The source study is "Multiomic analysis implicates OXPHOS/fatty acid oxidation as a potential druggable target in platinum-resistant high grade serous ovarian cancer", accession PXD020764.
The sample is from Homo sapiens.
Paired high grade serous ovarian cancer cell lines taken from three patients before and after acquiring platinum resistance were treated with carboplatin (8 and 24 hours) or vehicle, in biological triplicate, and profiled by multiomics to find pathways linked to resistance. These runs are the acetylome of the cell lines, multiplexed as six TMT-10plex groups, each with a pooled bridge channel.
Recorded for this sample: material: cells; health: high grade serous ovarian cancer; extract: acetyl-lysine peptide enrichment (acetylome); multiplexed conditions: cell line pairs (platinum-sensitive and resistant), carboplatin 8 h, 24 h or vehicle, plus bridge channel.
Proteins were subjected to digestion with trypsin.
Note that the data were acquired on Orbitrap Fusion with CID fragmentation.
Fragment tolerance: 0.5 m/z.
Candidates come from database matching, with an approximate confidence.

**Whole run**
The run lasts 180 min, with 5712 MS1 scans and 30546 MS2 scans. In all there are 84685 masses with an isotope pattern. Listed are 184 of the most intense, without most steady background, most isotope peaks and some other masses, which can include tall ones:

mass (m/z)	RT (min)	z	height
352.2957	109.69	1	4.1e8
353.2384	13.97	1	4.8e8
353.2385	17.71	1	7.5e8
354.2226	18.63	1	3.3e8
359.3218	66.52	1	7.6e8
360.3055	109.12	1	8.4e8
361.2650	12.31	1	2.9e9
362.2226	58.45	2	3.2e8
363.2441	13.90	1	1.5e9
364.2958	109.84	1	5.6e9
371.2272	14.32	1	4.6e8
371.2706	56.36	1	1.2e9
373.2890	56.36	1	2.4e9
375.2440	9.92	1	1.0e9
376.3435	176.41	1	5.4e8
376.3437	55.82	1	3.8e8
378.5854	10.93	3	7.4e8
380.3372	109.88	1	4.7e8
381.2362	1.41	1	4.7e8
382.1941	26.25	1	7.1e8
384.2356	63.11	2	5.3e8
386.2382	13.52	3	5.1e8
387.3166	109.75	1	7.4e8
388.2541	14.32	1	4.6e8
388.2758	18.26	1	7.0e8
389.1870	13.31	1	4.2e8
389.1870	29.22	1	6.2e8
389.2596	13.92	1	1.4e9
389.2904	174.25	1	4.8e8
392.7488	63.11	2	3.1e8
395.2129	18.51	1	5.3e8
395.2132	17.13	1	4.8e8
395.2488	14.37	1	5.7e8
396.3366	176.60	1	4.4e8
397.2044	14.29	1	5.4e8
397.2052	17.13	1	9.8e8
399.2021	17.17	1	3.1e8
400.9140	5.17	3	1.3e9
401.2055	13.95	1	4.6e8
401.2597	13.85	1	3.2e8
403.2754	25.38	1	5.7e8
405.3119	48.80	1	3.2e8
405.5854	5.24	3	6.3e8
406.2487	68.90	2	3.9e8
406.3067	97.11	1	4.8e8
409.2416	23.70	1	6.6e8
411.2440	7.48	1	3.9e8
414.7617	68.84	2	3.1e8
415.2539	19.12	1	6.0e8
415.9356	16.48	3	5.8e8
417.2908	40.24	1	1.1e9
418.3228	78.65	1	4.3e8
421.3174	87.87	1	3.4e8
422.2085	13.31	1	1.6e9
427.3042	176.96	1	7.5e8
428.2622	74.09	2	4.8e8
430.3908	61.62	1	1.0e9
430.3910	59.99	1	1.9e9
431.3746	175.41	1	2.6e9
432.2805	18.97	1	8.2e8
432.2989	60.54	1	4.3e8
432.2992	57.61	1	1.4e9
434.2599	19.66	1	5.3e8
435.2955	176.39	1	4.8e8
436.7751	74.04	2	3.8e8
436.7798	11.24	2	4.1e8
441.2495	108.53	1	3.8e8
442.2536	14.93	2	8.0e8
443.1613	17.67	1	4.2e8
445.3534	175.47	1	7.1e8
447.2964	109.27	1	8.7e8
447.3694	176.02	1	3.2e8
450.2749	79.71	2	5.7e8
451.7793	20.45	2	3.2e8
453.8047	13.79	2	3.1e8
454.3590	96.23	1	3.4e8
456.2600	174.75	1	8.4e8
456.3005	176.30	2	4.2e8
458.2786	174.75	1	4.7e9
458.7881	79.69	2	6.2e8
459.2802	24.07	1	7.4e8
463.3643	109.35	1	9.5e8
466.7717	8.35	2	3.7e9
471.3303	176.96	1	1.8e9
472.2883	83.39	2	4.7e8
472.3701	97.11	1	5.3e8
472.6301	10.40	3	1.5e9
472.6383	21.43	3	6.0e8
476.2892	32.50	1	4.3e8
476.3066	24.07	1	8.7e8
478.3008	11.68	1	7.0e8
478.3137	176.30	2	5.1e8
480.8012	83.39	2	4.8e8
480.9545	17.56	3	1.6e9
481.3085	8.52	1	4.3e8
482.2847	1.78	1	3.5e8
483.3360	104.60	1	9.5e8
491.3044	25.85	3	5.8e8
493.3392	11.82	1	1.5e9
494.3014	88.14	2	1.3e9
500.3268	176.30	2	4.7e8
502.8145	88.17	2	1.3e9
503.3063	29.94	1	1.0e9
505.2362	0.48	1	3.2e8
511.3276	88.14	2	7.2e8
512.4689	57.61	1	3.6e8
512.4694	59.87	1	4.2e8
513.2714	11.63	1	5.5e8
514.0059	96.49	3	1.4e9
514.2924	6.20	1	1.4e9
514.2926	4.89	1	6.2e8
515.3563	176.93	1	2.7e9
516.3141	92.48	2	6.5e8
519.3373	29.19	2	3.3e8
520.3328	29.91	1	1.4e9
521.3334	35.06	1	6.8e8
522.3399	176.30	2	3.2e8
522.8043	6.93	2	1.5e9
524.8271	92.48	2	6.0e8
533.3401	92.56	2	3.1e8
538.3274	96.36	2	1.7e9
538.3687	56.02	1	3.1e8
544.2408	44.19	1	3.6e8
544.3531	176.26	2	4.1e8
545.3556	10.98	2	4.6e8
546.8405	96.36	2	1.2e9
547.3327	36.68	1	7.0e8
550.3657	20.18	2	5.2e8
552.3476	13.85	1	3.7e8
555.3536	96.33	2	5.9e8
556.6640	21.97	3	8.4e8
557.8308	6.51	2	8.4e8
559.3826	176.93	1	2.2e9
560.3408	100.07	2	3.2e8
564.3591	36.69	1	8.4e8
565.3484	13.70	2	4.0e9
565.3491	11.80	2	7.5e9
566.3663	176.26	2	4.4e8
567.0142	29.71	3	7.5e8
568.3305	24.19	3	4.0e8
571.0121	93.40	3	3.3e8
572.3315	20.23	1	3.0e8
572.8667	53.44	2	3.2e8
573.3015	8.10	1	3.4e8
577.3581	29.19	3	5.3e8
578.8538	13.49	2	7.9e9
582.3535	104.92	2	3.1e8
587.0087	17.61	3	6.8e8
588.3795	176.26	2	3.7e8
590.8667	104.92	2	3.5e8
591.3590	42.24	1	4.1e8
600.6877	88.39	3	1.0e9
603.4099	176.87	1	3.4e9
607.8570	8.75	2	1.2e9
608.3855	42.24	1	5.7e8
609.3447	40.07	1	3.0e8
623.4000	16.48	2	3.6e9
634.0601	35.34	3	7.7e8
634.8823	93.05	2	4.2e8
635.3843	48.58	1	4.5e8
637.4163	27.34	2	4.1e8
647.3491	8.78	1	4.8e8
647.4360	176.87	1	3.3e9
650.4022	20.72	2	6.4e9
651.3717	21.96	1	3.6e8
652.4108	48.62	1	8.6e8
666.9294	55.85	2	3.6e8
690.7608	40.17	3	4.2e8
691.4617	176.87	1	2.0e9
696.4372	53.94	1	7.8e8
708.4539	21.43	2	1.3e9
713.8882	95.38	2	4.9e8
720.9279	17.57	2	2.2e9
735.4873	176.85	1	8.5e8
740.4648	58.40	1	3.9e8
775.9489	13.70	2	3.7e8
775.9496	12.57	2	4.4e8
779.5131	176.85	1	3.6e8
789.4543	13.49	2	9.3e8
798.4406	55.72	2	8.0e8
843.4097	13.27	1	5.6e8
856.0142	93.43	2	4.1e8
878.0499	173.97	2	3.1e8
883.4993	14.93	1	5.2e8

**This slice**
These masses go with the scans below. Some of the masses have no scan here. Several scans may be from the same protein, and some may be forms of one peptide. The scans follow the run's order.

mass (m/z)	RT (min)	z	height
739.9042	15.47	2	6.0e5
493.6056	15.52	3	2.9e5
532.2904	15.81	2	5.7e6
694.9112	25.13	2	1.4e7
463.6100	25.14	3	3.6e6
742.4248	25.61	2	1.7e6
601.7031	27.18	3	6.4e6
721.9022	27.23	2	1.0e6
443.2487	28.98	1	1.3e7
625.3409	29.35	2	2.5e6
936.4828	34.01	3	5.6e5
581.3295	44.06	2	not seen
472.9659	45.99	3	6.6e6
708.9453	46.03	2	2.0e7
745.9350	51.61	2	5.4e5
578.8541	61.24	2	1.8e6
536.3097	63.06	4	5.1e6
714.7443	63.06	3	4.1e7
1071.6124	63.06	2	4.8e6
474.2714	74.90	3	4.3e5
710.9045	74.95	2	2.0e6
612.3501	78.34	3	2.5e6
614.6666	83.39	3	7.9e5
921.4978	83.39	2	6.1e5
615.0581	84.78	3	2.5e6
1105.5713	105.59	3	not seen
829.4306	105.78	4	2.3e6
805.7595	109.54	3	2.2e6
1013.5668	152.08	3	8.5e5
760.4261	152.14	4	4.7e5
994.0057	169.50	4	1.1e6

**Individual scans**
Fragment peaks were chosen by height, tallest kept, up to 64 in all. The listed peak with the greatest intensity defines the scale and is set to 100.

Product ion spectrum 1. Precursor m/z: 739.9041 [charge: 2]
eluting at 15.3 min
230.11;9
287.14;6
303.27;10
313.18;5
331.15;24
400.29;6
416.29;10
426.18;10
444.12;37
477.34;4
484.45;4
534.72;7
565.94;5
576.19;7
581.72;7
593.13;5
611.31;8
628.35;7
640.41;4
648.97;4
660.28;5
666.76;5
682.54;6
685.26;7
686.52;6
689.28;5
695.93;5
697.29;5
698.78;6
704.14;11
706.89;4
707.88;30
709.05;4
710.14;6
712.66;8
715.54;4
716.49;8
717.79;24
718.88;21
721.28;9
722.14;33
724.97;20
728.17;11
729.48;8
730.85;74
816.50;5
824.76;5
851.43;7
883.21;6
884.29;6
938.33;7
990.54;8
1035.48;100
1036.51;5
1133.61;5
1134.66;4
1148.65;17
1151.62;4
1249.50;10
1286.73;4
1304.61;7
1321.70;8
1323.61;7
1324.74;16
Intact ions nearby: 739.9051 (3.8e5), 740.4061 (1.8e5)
Candidate sequences:
* [TMT6plex]-TLPSTSSSGSK[Acetyl]R - 0.99
Protein: Nuclear factor 1 C-type (NFIC, P08651)
Assigned peaks: 303.27 = a1, 331.15 = b1, 416.29 = a2, 426.18 = b2-18 or y8^2, 444.12 = b2, 576.19 = y5, 611.31 = b4-17, 628.35 = b4, 729.48 = b5, 730.85 = p-18^2, 816.50 = b6, 851.43 = y8, 938.33 = y9, 990.54 = b8, 1035.48 = y10, 1036.51 = y10 iso1, 1148.65 = y11, 1286.73 = b11-18, 1304.61 = b11

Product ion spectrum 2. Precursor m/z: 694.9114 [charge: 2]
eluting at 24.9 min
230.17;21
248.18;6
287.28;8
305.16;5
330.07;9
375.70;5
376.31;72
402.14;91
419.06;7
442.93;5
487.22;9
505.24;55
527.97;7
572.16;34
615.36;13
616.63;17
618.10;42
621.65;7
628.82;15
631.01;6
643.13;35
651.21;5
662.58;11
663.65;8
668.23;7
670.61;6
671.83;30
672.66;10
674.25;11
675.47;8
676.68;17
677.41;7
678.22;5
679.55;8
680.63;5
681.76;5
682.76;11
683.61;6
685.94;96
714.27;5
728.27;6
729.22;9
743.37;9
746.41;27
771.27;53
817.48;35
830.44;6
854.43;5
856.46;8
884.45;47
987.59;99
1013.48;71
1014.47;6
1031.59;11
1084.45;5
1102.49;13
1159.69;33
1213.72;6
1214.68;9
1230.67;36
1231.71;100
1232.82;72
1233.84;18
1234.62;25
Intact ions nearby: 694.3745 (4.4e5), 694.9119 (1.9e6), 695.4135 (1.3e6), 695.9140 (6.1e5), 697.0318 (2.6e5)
Candidate sequences:
* [TMT6plex]-GDK[Acetyl]AQIEK[TMT6plex] - 0.99
Protein: 60 kDa heat shock protein, mitochondrial (HSPD1, P10809)
Assigned peaks: 287.28 = b1, 376.31 = y1, 402.14 = b2, 487.22 = y2-18, 505.24 = y2, 572.16 = b3, 615.36 = a4, 618.10 = y3, 643.13 = b4, 685.94 = p-18^2, 728.27 = y4-18, 729.22 = y4-17, 743.37 = a5, 746.41 = y4, 771.27 = b5, 817.48 = y5, 856.46 = a6, 884.45 = b6, 987.59 = y6, 1013.48 = b7, 1014.47 = b7 iso1, 1084.45 = y7-18, 1102.49 = y7

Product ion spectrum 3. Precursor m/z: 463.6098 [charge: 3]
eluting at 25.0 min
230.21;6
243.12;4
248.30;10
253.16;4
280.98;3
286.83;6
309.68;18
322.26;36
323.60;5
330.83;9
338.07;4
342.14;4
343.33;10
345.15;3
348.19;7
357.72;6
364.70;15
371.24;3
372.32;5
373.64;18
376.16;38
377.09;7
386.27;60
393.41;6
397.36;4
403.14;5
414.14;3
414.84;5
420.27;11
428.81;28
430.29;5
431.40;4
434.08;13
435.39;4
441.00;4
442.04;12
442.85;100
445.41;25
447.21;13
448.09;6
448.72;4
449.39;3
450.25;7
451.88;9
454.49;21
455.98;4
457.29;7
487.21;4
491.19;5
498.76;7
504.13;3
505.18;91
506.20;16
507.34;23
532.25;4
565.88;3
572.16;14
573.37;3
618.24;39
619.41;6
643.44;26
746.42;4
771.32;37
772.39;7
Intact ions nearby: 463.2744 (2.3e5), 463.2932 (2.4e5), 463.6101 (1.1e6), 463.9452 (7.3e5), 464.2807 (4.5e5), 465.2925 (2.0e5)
Same neutral mass as scan 2, at another charge and at about the same time. Shared peaks include scan 2's b3, b5, y1, y2, y3 and y4.
Candidate sequences:
* [TMT6plex]-GDK[Acetyl]AQIEK[TMT6plex] - 0.98
Protein: 60 kDa heat shock protein, mitochondrial (HSPD1, P10809)
Assigned peaks: 309.68 = y3^2, 322.26 = b4^2, 364.70 = y4-18^2, 373.64 = y4^2, 376.16 = y1, 386.27 = b5^2, 442.85 = b6^2, 487.21 = y2-18, 505.18 = y2, 506.20 = y2 iso1, 507.34 = b7^2, 572.16 = b3, 618.24 = y3, 619.41 = y3 iso1, 746.42 = y4, 771.32 = b5, 772.39 = b5 iso1

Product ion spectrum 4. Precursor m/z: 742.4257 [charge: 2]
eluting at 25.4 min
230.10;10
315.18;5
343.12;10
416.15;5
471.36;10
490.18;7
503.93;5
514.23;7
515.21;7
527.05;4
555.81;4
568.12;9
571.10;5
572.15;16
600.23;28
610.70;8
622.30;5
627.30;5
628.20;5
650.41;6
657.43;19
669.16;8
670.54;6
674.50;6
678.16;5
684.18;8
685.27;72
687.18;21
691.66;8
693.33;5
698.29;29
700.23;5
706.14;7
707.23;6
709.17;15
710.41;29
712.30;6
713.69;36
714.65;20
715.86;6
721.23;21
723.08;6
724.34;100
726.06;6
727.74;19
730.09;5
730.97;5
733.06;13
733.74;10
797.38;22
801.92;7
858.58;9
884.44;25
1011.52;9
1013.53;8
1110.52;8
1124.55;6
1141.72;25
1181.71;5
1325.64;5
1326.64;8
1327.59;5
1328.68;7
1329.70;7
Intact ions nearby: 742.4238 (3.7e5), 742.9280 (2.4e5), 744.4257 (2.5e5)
Candidate sequences:
* [TMT6plex]-IQESPGK[Acetyl]VAAGR - 0.99
Protein: DNA replication licensing factor MCM2 (MCM2, P49736)
Assigned peaks: 315.18 = a1, 343.12 = b1, 471.36 = b2, 572.15 = a3, 600.23 = b3, 687.18 = b4, 700.23 = y7, 797.38 = y8, 884.44 = y9, 1011.52 = b7, 1013.53 = y10, 1110.52 = b8, 1124.55 = y11-17, 1141.72 = y11, 1181.71 = b9

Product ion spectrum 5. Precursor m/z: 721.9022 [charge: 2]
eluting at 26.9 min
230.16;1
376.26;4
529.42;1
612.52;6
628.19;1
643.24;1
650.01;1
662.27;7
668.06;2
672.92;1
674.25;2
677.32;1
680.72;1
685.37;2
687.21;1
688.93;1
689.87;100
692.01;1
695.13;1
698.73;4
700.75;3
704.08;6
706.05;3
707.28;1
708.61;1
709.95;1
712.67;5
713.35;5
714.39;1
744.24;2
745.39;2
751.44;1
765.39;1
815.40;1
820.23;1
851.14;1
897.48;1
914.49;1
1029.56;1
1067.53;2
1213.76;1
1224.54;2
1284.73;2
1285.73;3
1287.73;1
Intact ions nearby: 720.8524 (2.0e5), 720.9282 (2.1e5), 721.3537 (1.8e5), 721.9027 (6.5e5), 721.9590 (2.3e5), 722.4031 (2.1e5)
Candidate sequences:
* [TMT6plex]-EK[Acetyl]VM[Oxidation]YEK[TMT6plex] - 0.90
Protein: Tubulin-specific chaperone A (TBCA, O75347)
Assigned peaks: 376.26 = y1

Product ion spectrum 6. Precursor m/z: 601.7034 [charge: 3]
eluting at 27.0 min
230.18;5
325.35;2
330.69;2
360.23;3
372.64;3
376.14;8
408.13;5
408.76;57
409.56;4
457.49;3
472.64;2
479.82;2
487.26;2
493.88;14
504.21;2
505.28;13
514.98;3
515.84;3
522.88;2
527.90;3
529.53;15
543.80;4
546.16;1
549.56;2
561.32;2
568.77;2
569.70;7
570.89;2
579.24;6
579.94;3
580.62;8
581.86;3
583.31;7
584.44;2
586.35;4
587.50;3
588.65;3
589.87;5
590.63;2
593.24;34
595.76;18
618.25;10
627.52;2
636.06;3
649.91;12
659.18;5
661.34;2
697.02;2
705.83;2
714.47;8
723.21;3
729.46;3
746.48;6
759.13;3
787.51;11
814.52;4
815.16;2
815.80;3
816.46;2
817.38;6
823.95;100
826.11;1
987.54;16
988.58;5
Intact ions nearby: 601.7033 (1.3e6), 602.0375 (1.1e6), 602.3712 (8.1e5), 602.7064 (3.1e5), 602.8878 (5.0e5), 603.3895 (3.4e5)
Compared with scan 2, this peptide measures about 414.28 Da heavier. Shared peaks include that scan's y1, y2, y3, y4, y5 and y6. Moved by the same mass: scan 2's b2 to 816.46 (b4 here).
Candidate sequences:
* [TMT6plex]-GK[TMT6plex]GDK[Acetyl]AQIEK[TMT6plex] - 0.99
Protein: 60 kDa heat shock protein, mitochondrial (HSPD1, P10809)
Assigned peaks: 376.14 = y1, 408.76 = b4^2, 493.88 = b5^2, 505.28 = y2, 529.53 = b6^2, 593.24 = b7^2, 595.76 = p-18^3, 618.25 = y3, 649.91 = b8^2, 714.47 = b9^2, 746.48 = y4, 816.46 = b4, 817.38 = y5, 987.54 = y6, 988.58 = y6 iso1

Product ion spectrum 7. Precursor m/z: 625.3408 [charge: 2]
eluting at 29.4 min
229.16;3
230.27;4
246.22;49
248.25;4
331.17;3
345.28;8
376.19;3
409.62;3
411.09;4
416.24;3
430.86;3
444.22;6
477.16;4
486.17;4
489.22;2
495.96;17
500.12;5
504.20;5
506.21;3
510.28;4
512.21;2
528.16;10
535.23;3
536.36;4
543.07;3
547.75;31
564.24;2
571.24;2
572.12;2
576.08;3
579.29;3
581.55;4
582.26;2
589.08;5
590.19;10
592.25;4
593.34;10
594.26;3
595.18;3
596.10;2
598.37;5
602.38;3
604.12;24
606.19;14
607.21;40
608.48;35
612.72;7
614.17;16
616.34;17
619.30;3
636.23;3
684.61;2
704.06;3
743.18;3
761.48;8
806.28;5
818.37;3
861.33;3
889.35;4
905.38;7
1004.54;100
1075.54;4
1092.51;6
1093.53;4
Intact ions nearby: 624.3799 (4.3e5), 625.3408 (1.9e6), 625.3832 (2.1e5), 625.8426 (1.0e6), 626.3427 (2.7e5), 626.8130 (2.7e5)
Candidate sequences:
* [TMT6plex]-DVK[Acetyl]FGADAR - 0.99
Protein: 60 kDa heat shock protein, mitochondrial (HSPD1, P10809)
Assigned peaks: 229.16 = y2-17, 246.22 = y2, 345.28 = b1, 416.24 = a2, 444.22 = b2, 489.22 = y5, 614.17 = b3, 616.34 = p-18^2, 619.30 = y6-17, 636.23 = y6, 761.48 = b4, 806.28 = y7, 818.37 = b5, 889.35 = b6, 905.38 = y8, 1004.54 = b7, 1075.54 = b8

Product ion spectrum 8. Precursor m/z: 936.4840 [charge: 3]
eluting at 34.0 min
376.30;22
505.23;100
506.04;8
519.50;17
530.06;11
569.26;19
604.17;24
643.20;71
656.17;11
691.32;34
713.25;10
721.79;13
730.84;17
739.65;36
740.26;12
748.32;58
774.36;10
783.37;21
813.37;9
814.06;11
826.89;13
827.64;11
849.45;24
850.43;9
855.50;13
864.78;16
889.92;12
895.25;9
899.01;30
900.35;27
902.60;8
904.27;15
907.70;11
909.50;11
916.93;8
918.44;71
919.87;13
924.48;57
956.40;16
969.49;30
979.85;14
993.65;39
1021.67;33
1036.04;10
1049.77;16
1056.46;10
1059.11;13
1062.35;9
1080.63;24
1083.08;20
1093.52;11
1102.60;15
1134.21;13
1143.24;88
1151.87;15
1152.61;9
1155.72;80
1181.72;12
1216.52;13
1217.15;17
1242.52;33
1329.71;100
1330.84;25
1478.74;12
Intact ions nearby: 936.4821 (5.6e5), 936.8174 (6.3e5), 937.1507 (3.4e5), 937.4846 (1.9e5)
Candidate sequences:
* [TMT6plex]-NEK[Acetyl]PTQSVSSPEATSGSTGSVEK[TMT6plex] - 0.99
Protein: Histone-lysine N-methyltransferase NSD3 (NSD3, Q9BZ95)
Assigned peaks: 376.30 = y1, 505.23 = y2, 506.04 = y2 iso1, 604.17 = y3, 643.20 = b3, 691.32 = y4 or y12^2, 739.65 = y13^2, 748.32 = y5, 783.37 = y14^2, 814.06 = b13^2, 826.89 = y15^2, 849.45 = y6, 850.43 = y6 iso1, 855.50 = b14-18^2, 864.78 = b14^2, 899.01 = b15-18^2, 919.87 = y17^2, 969.49 = b6, 979.85 = b17^2, 993.65 = y8, 1021.67 = b18-18^2, 1056.46 = b7, 1059.11 = b19^2, 1080.63 = y9, 1083.08 = y20^2, 1093.52 = b20-18^2, 1102.60 = b20^2, 1143.24 = b21-18^2, 1155.72 = b8, 1181.72 = y10, 1216.52 = b22^2, 1242.52 = b9, 1329.71 = b10, 1330.84 = b10 iso1, 1478.74 = y13

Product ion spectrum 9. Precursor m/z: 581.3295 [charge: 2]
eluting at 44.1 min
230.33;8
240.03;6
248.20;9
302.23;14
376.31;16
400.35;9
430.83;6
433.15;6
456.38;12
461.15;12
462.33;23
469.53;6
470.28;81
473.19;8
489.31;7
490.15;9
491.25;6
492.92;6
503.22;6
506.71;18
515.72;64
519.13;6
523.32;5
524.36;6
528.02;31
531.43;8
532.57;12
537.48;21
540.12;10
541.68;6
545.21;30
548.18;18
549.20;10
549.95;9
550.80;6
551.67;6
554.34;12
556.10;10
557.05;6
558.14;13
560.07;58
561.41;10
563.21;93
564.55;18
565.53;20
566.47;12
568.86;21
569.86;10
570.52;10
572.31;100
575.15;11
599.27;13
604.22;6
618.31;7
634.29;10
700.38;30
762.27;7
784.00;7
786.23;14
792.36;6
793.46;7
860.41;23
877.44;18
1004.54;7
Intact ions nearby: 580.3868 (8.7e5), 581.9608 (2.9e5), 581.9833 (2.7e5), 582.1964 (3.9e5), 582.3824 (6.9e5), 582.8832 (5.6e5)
Candidate sequences:
* [TMT6plex]-VAQATC[Carbamidomethyl]K[Acetyl]L - 0.99
Protein: Hydroxymethylglutaryl-CoA lyase, mitochondrial (HMGCL, P35914)
Assigned peaks: 302.23 = y2, 400.35 = b2, 462.33 = y3, 515.72 = b7^2, 528.02 = b3, 563.21 = y4, 572.31 = p-18^2, 599.27 = b4, 634.29 = y5, 700.38 = b5, 762.27 = y6, 860.41 = b6

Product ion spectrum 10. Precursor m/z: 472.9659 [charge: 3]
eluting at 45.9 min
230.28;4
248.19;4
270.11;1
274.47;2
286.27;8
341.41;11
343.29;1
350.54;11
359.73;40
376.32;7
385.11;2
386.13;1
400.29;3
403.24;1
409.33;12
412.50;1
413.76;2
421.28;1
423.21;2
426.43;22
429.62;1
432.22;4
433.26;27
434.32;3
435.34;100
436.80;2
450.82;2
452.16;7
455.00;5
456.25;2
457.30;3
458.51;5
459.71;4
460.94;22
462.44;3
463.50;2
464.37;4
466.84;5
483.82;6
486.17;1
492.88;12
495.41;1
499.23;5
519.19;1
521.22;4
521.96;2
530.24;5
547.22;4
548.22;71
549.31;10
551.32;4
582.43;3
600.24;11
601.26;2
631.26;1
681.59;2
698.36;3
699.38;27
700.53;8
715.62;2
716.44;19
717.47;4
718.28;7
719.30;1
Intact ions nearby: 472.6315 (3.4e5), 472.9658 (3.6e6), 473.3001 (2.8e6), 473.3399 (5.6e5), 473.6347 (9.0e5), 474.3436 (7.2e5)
Candidate sequences:
* [TMT6plex]-GVITVK[Acetyl]DGK[TMT6plex] - 0.99
Protein: 60 kDa heat shock protein, mitochondrial (HSPD1, P10809)
Assigned peaks: 341.41 = b5-18^2, 350.54 = b5^2 or y4-18^2, 359.73 = y4^2, 376.32 = y1, 409.33 = y5^2, 426.43 = b6-18^2, 433.26 = y2, 434.32 = y2 iso1, 435.34 = b6^2, 492.88 = b7^2, 499.23 = b3, 521.22 = b8^2, 530.24 = y3-18, 548.22 = y3, 549.31 = y3 iso1, 600.24 = b4, 601.26 = b4 iso1, 699.38 = b5, 700.53 = b5 iso1, 718.28 = y4, 719.30 = y4 iso1

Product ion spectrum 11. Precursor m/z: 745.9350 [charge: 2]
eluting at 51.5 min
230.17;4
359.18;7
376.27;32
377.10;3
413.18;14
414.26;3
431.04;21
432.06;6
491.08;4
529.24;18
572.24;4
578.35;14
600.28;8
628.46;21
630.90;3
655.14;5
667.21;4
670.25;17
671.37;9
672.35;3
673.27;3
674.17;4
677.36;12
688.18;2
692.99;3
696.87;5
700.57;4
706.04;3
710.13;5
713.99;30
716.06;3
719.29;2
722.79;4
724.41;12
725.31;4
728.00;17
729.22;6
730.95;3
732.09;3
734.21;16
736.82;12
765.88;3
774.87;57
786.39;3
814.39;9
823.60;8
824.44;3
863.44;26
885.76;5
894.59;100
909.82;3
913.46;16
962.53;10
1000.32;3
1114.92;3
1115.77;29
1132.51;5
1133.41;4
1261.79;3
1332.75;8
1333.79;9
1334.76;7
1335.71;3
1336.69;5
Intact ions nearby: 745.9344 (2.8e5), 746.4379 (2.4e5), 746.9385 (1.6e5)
Candidate sequences:
* [TMT6plex]-EK[Acetyl]VWVSDK[TMT6plex] - 0.99
Protein: Xaa-Pro aminopeptidase 1 (XPNPEP1, Q9NQW7)
Assigned peaks: 376.27 = y1, 377.10 = y1 iso1, 529.24 = b2, 578.35 = y3, 600.28 = a3, 628.46 = b3, 677.36 = y4, 736.82 = p-18^2, 814.39 = b4, 863.44 = y5, 913.46 = b5, 962.53 = y6

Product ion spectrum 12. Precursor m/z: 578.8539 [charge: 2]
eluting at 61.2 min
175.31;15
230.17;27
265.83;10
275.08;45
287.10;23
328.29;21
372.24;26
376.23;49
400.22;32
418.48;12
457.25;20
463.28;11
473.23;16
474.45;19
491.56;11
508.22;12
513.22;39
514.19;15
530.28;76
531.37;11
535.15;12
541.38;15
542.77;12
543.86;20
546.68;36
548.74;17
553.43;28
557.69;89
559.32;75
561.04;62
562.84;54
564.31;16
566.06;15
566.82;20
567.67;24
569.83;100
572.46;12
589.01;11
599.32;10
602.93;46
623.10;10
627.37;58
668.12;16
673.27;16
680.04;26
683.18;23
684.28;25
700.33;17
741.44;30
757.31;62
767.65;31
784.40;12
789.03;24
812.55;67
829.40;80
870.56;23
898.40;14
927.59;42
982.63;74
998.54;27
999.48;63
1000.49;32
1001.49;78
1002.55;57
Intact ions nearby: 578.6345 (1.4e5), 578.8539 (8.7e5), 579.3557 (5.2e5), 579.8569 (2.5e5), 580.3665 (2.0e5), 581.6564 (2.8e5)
Candidate sequences: unassigned

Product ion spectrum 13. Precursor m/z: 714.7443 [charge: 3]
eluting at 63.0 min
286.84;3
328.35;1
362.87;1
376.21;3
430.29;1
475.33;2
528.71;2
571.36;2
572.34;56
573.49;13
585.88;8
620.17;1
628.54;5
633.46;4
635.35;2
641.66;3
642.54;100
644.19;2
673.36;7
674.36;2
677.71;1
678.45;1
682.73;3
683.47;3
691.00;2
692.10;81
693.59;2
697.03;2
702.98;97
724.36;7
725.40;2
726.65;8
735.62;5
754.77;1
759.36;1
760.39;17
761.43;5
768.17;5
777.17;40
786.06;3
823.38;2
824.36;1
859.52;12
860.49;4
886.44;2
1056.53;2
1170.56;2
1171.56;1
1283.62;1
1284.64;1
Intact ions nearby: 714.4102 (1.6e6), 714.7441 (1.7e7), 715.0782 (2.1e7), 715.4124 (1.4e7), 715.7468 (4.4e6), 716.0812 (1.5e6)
Candidate sequences:
* [TMT6plex]-DGLQNEK[Acetyl]NIVSTPVK[TMT6plex] - 0.99
Protein: Hydroxymethylglutaryl-CoA lyase, mitochondrial (HMGCL, P35914)
Assigned peaks: 286.84 = y3^2, 376.21 = y1, 475.33 = y2, 528.71 = b7^2, 572.34 = y3, 573.49 = y3 iso1, 585.88 = b8^2, 633.46 = b9-18^2, 642.54 = b9^2, 673.36 = y4, 674.36 = y4 iso1, 682.73 = b10-18^2, 692.10 = b10^2, 726.65 = b11-18^2 or b11-17^2, 735.62 = b11^2, 760.39 = y5, 761.43 = y5 iso1, 786.06 = b12^2, 859.52 = y6, 860.49 = y6 iso1, 886.44 = b6, 1056.53 = b7, 1170.56 = b8, 1171.56 = b8 iso1, 1283.62 = b9

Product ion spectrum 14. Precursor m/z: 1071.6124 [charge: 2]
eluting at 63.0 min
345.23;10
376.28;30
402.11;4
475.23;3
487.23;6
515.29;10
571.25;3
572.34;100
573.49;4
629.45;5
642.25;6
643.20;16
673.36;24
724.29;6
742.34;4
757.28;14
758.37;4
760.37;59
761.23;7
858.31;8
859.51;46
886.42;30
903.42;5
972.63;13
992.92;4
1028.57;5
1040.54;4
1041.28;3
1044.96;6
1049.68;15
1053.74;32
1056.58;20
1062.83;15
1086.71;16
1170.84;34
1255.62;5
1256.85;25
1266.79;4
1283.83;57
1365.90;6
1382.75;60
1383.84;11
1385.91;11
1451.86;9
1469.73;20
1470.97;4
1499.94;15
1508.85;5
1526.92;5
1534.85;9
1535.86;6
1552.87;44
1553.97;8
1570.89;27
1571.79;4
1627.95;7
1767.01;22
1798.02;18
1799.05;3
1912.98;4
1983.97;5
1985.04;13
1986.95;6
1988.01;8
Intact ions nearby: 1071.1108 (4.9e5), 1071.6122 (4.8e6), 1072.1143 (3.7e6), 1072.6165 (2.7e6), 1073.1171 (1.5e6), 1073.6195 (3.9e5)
Same neutral mass as scan 13, in a different charge state and at about the same time. The peaks in common include scan 13's b8, b9, y1, y2, y3, y4, y5 and y6.
Candidate sequences:
* [TMT6plex]-DGLQNEK[Acetyl]NIVSTPVK[TMT6plex] - 0.99
Protein: Hydroxymethylglutaryl-CoA lyase, mitochondrial (HMGCL, P35914)
Assigned peaks: 345.23 = b1, 376.28 = y1, 402.11 = b2, 475.23 = y2, 487.23 = a3, 515.29 = b3, 572.34 = y3, 573.49 = y3 iso1, 643.20 = b4, 673.36 = y4, 742.34 = y5-18, 757.28 = b5, 758.37 = b5 iso1, 760.37 = y5, 761.23 = y5 iso1, 858.31 = a6, 859.51 = y6, 886.42 = b6, 972.63 = y7, 1028.57 = a7, 1056.58 = b7, 1062.83 = p-18^2, 1086.71 = y8, 1170.84 = b8, 1255.62 = a9, 1256.85 = y9, 1266.79 = b9-17, 1283.83 = b9, 1365.90 = b10-17, 1382.75 = b10, 1383.84 = b10 iso1, 1385.91 = y10, 1451.86 = b11-18, 1469.73 = b11, 1499.94 = y11, 1552.87 = b12-18, 1553.97 = b12-18 iso1, 1570.89 = b12, 1571.79 = b12 iso1, 1627.95 = y12, 1767.01 = b14, 1798.02 = y14, 1799.05 = y14 iso1

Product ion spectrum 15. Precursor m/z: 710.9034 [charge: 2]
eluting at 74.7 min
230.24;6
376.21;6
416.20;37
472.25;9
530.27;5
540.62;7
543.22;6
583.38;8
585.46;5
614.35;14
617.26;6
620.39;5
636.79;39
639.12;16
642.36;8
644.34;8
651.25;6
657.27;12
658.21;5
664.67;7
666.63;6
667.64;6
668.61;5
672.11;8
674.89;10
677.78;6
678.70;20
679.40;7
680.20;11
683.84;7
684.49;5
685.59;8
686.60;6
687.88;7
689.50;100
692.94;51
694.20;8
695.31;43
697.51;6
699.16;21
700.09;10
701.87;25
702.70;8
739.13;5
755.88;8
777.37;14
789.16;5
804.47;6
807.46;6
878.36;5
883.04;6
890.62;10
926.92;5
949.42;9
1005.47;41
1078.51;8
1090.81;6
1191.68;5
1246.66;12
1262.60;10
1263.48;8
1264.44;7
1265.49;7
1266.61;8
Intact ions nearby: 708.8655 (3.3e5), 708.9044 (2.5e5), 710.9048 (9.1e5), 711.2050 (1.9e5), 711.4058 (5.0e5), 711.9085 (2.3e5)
Candidate sequences:
* [TMT6plex]-LEAAYLDLQR - 0.99
Protein: Tubulin-specific chaperone A (TBCA, O75347)
Assigned peaks: 416.20 = y3, 472.25 = b2, 543.22 = b3, 614.35 = b4, 644.34 = y5, 701.87 = p-18^2, 777.37 = b5, 807.46 = y6, 878.36 = y7, 890.62 = b6, 949.42 = y8, 1005.47 = b7, 1078.51 = y9, 1246.66 = b9

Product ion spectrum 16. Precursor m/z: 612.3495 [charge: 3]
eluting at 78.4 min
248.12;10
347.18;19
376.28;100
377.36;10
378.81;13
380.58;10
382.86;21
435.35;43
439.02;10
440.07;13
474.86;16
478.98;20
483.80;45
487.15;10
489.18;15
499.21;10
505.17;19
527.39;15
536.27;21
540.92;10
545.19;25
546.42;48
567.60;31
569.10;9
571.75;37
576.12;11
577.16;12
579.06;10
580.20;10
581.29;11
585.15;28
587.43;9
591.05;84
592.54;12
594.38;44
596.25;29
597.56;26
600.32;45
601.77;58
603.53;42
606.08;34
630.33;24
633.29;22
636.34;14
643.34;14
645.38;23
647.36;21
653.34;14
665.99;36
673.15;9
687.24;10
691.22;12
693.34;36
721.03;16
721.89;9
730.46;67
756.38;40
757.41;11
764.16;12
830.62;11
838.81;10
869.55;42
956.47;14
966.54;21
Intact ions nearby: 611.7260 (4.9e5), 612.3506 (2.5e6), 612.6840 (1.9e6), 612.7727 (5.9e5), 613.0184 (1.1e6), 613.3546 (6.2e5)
Candidate sequences:
* [TMT6plex]-EIGNIISDAM[Oxidation]K[Acetyl]K[TMT6plex] - 0.99
Protein: 60 kDa heat shock protein, mitochondrial (HSPD1, P10809)
Assigned peaks: 347.18 = y3^2, 376.28 = y1, 377.36 = y1 iso1, 382.86 = y4^2, 435.35 = b6^2, 478.98 = b7^2, 483.80 = y6^2, 536.27 = b8^2, 546.42 = y2, 571.75 = b9^2, 636.34 = b10-18^2, 643.34 = b4, 693.34 = y3, 730.46 = b11^2, 756.38 = b5, 757.41 = b5 iso1, 869.55 = b6, 956.47 = b7, 966.54 = y6

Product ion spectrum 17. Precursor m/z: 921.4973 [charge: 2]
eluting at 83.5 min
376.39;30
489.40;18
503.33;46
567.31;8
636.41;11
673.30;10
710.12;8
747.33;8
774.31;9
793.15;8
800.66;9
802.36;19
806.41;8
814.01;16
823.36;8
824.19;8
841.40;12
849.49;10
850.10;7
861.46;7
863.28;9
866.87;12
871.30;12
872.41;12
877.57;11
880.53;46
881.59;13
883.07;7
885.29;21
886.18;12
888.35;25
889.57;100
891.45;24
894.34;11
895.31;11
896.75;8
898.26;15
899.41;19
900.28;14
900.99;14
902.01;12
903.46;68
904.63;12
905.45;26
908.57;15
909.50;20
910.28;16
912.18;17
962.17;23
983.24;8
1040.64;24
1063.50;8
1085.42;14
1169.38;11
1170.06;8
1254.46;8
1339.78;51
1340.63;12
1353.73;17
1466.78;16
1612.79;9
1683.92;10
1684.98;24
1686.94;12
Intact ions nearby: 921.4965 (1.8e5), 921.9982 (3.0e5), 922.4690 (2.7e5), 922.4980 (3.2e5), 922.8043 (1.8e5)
Candidate sequences:
* [TMT6plex]-TGDK[Acetyl]EC[Carbamidomethyl]PFFIK[TMT6plex] - 0.99
Protein: Retinitis pigmentosa 9 protein (RP9, Q8TA86)
Assigned peaks: 376.39 = y1, 489.40 = y2, 503.33 = b3, 636.41 = y3, 673.30 = b4, 802.36 = b5, 880.53 = y5, 881.59 = y5 iso1, 1040.64 = y6, 1339.78 = y8, 1340.63 = y8 iso1, 1353.73 = b9, 1466.78 = b10

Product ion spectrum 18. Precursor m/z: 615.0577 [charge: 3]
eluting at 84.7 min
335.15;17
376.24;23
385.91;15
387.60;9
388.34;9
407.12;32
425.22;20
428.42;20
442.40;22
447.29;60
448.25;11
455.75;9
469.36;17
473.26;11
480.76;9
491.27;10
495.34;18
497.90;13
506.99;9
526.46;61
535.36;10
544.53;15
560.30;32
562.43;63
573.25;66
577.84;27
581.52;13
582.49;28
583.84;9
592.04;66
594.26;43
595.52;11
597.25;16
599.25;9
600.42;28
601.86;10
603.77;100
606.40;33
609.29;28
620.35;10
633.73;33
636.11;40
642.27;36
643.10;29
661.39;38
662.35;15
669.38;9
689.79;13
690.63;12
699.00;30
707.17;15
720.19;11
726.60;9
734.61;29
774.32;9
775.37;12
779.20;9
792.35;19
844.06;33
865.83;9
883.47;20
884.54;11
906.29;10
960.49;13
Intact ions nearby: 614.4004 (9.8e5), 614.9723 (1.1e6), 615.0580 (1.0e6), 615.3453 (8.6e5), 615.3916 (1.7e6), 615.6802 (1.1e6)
Candidate sequences:
* [TMT6plex]-RTLK[Acetyl]IPAMTIAK[TMT6plex] - 0.99
Protein: 60 kDa heat shock protein, mitochondrial (HSPD1, P10809)
Assigned peaks: 376.24 = y1, 385.91 = b4^2, 442.40 = b5^2, 447.29 = y2, 448.25 = y2 iso1, 480.76 = y7^2, 491.27 = b6^2, 526.46 = b7^2, 560.30 = y3, 592.04 = b8^2, 600.42 = b3, 609.29 = p-18^3, 642.27 = b9^2, 661.39 = y4, 662.35 = y4 iso1, 699.00 = b10^2, 734.61 = b11^2, 792.35 = y5, 883.47 = b5, 884.54 = b5 iso1, 960.49 = y7

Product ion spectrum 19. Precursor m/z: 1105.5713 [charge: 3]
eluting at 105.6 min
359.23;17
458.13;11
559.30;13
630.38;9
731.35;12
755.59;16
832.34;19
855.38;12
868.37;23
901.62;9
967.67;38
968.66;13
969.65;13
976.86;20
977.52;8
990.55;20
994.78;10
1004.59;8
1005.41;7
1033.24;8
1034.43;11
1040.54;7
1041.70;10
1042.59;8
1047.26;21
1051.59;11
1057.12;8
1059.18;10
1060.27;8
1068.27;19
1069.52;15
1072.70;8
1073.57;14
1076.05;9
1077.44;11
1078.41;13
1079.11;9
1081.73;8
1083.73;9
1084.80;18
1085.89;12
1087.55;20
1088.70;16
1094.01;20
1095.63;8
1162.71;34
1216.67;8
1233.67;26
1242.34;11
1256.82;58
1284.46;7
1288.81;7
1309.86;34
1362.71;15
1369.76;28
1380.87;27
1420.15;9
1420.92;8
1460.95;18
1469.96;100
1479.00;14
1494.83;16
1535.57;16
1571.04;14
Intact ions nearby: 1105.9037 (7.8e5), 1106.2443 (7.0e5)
Candidate sequences:
* [TMT6plex]-NIGAK[Acetyl]LVQDVANNTNEEAGDGTTTATVLAR - 0.99
Protein: 60 kDa heat shock protein, mitochondrial (HSPD1, P10809)
Assigned peaks: 359.23 = y3, 559.30 = y5, 630.38 = y6, 731.35 = y7, 755.59 = b5, 967.67 = b7, 968.66 = b7 iso1, 990.55 = y10, 1041.70 = b17^2, 1068.27 = b18-18^2, 1077.44 = b18^2, 1087.55 = y11-18, 1088.70 = y11-18 iso1, 1095.63 = b8, 1162.71 = y12, 1216.67 = y13-17, 1233.67 = y13, 1242.34 = b22^2, 1309.86 = b10, 1362.71 = y14, 1369.76 = b25-18^2, 1380.87 = b11, 1469.96 = b27-18^2, 1479.00 = b27^2, 1494.83 = b12, 1535.57 = b28^2, 1571.04 = b29^2

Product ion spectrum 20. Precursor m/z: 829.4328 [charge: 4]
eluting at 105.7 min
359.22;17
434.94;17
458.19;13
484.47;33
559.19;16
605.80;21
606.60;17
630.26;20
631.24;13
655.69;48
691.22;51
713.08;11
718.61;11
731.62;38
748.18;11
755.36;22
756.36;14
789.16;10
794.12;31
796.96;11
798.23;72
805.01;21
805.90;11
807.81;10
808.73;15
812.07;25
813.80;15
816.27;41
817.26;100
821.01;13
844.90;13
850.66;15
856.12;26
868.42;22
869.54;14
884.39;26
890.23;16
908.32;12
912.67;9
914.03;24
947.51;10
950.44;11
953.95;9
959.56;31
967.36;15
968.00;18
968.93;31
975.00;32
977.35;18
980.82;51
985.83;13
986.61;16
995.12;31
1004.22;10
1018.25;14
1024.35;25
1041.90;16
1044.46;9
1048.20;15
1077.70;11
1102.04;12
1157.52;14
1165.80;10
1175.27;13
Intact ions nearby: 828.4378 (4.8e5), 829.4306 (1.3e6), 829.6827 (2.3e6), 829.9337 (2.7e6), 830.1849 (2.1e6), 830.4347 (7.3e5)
The same neutral mass as scan 19, at another charge and at about the same time. The peaks in common include scan 19's b5, y3, y5, y6 and y7.
Candidate sequences:
* [TMT6plex]-NIGAK[Acetyl]LVQDVANNTNEEAGDGTTTATVLAR - 0.99
Protein: 60 kDa heat shock protein, mitochondrial (HSPD1, P10809)
Assigned peaks: 359.22 = y3, 434.94 = b6^2, 458.19 = y4, 484.47 = b7^2, 559.19 = y5, 605.80 = b9^2, 630.26 = y6, 655.69 = b10^2, 691.22 = b11^2, 731.62 = y7, 755.36 = b5, 756.36 = b5 iso1, 805.01 = b13^2, 868.42 = b6, 869.54 = b6 iso1, 912.67 = b15^2, 968.00 = y19^2 or b16-18^2

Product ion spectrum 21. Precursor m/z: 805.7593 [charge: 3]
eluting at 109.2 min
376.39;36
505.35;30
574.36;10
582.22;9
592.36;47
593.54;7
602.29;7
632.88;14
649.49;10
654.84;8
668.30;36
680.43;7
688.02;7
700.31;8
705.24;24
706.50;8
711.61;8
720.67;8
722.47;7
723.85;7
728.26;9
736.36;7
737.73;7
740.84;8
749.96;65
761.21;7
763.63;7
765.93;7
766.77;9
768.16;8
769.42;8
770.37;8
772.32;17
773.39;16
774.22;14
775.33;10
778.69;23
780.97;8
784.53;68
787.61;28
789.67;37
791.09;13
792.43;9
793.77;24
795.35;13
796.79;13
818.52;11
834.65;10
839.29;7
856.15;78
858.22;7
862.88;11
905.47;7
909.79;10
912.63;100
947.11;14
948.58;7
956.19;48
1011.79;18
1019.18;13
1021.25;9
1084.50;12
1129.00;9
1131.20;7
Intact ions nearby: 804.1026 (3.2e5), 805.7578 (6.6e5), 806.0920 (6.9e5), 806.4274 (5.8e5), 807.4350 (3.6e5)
Candidate sequences:
* [TMT6plex]-GQK[Acetyl]C[Carbamidomethyl]EFQDAYVLLSEK[TMT6plex] - 0.99
Protein: 60 kDa heat shock protein, mitochondrial (HSPD1, P10809)
Assigned peaks: 376.39 = y1, 505.35 = y2, 574.36 = y3-18, 592.36 = y3, 593.54 = y3 iso1, 632.88 = b8^2, 668.30 = b9^2, 740.84 = b10-18^2, 749.96 = b10^2, 818.52 = y5, 856.15 = b12^2, 912.63 = b13^2, 947.11 = b14-18^2, 956.19 = b14^2

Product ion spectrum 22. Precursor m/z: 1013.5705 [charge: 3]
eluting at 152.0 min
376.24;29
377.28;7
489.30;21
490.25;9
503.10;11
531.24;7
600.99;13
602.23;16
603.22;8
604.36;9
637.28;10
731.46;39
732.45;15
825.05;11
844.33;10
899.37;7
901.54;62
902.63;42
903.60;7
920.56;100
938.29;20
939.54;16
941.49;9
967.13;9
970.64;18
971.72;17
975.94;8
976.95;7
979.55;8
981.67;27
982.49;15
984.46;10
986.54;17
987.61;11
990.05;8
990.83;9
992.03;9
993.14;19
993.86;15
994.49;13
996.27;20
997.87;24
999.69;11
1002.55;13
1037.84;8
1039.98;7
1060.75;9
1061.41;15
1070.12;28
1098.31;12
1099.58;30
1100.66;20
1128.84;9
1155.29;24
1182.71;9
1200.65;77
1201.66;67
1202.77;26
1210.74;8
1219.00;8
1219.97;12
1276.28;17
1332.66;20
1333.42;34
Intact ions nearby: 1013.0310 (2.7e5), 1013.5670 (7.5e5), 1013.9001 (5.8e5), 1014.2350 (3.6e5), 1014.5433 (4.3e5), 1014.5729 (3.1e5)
Candidate sequences:
* [TMT6plex]-C[Carbamidomethyl]IPALDSLTPANEDQK[Acetyl]IGIEIIK[TMT6plex] - 0.99
Protein: 60 kDa heat shock protein, mitochondrial (HSPD1, P10809)
Assigned peaks: 376.24 = y1, 377.28 = y1 iso1, 489.30 = y2, 490.25 = y2 iso1, 731.46 = y4, 732.45 = y4 iso1, 899.37 = b6, 901.54 = y6, 902.63 = y6 iso1, 970.64 = y15^2, 986.54 = b7, 987.61 = b7 iso1, 1060.75 = b17-18^2, 1098.31 = b18^2, 1099.58 = b8, 1100.66 = b8 iso1, 1182.71 = b9-18, 1200.65 = b9, 1201.66 = b9 iso1, 1219.00 = b20^2, 1332.66 = b22^2

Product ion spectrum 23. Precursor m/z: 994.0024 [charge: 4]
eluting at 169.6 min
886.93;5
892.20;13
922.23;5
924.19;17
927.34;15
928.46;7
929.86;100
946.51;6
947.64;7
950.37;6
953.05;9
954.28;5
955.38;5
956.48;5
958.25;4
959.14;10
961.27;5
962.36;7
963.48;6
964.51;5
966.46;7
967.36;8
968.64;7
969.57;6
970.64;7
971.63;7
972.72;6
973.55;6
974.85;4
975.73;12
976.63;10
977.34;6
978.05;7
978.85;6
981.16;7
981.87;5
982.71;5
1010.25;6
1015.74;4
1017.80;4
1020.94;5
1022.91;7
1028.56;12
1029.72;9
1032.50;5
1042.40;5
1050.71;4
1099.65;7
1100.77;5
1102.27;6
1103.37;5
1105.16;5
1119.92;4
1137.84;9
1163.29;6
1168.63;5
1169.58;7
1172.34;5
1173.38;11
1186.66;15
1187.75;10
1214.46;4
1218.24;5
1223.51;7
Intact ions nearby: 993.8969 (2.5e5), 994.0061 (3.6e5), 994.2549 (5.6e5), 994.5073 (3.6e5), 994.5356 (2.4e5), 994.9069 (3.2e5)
Candidate sequences:
* [TMT6plex]-YPQAVFLEVDVHQC[Carbamidomethyl]QGTAATNNISATPTFLFFR as its M+1 isotope - 0.15
* [TMT6plex]-YPQAVFLEVDVHQ[Deamidated]C[Carbamidomethyl]QGTAATNNISATPTFLFFR - 0.15
* [TMT6plex]-YPQAVFLEVDVHQC[Carbamidomethyl]Q[Deamidated]GTAATNNISATPTFLFFR - 0.15
* [TMT6plex]-YPQ[Deamidated]AVFLEVDVHQC[Carbamidomethyl]QGTAATNNISATPTFLFFR - 0.10
* another sequence or form - 0.45
Protein: Thioredoxin-like protein 1 (TXNL1, O43396), if the peptide is right
Assigned peaks for the leading candidate: 927.34 = y7, 928.46 = y7 iso1, 975.73 = y26^3, 1028.56 = y8, 1029.72 = y8 iso1, 1099.65 = y9, 1100.77 = y9 iso1, 1173.38 = y21^2, 1186.66 = y10, 1187.75 = y10 iso1

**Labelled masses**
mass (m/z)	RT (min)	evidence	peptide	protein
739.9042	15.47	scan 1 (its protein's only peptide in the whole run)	[TMT6plex]-TLPSTSSSGSK[Acetyl]R	NFIC (rests on one peptide)
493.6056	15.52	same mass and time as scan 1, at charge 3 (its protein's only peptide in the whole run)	[TMT6plex]-TLPSTSSSGSK[Acetyl]R	NFIC (rests on one peptide)
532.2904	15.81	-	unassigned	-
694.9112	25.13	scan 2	[TMT6plex]-GDK[Acetyl]AQIEK[TMT6plex]	HSPD1
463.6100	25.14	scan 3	[TMT6plex]-GDK[Acetyl]AQIEK[TMT6plex]	HSPD1
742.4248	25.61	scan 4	[TMT6plex]-IQESPGK[Acetyl]VAAGR	MCM2
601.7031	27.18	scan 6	[TMT6plex]-GK[TMT6plex]GDK[Acetyl]AQIEK[TMT6plex]	HSPD1
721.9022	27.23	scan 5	[TMT6plex]-EK[Acetyl]VM[Oxidation]YEK[TMT6plex]	TBCA
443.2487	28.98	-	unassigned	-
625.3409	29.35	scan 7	[TMT6plex]-DVK[Acetyl]FGADAR	HSPD1
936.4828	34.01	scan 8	[TMT6plex]-NEK[Acetyl]PTQSVSSPEATSGSTGSVEK[TMT6plex]	NSD3
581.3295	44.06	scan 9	[TMT6plex]-VAQATC[Carbamidomethyl]K[Acetyl]L	HMGCL
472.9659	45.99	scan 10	[TMT6plex]-GVITVK[Acetyl]DGK[TMT6plex]	HSPD1
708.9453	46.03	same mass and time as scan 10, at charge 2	[TMT6plex]-GVITVK[Acetyl]DGK[TMT6plex]	HSPD1
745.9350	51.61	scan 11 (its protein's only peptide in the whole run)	[TMT6plex]-EK[Acetyl]VWVSDK[TMT6plex]	XPNPEP1 (rests on one peptide)
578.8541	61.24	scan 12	unassigned	-
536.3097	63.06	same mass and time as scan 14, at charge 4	[TMT6plex]-DGLQNEK[Acetyl]NIVSTPVK[TMT6plex]	HMGCL
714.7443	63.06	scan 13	[TMT6plex]-DGLQNEK[Acetyl]NIVSTPVK[TMT6plex]	HMGCL
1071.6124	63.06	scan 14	[TMT6plex]-DGLQNEK[Acetyl]NIVSTPVK[TMT6plex]	HMGCL
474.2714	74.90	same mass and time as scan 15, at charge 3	[TMT6plex]-LEAAYLDLQR	TBCA
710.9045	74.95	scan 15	[TMT6plex]-LEAAYLDLQR	TBCA
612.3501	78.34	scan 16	[TMT6plex]-EIGNIISDAM[Oxidation]K[Acetyl]K[TMT6plex]	HSPD1
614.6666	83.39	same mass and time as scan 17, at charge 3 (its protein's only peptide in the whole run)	[TMT6plex]-TGDK[Acetyl]EC[Carbamidomethyl]PFFIK[TMT6plex]	RP9 (rests on one peptide)
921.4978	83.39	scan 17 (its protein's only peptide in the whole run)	[TMT6plex]-TGDK[Acetyl]EC[Carbamidomethyl]PFFIK[TMT6plex]	RP9 (rests on one peptide)
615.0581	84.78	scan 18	[TMT6plex]-RTLK[Acetyl]IPAMTIAK[TMT6plex]	HSPD1
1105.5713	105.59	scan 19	[TMT6plex]-NIGAK[Acetyl]LVQDVANNTNEEAGDGTTTATVLAR	HSPD1
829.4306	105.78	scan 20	[TMT6plex]-NIGAK[Acetyl]LVQDVANNTNEEAGDGTTTATVLAR	HSPD1
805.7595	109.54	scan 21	[TMT6plex]-GQK[Acetyl]C[Carbamidomethyl]EFQDAYVLLSEK[TMT6plex]	HSPD1
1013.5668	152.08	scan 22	[TMT6plex]-C[Carbamidomethyl]IPALDSLTPANEDQK[Acetyl]IGIEIIK[TMT6plex]	HSPD1
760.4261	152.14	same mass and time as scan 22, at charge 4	[TMT6plex]-C[Carbamidomethyl]IPALDSLTPANEDQK[Acetyl]IGIEIIK[TMT6plex]	HSPD1
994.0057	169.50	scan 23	[TMT6plex]-YPQAVFLEVDVHQC[Carbamidomethyl]QGTAATNNISATPTFLFFR as its M+1 isotope (only a guess)	TXNL1, if the peptide is right

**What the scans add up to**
- Scans 2, 3, 6, 7, 10, 16, 18, 19, 20, 21 and 22: 9 peptides of 60 kDa heat shock protein, mitochondrial (HSPD1, P10809). These scans cover residues 29-37, 92-121, 181-192, 197-205, 234-249, 360-369 and 447-481 of its 573 residues.
- Scans 5 and 15: 2 peptides of Tubulin-specific chaperone A (TBCA, O75347). These scans cover residues 22-28 and 71-80 of its 108 residues.
- Scans 9, 13 and 14: 2 peptides of Hydroxymethylglutaryl-CoA lyase, mitochondrial (HMGCL, P35914). These scans cover residues 42-56 and 318-325 of its 325 residues.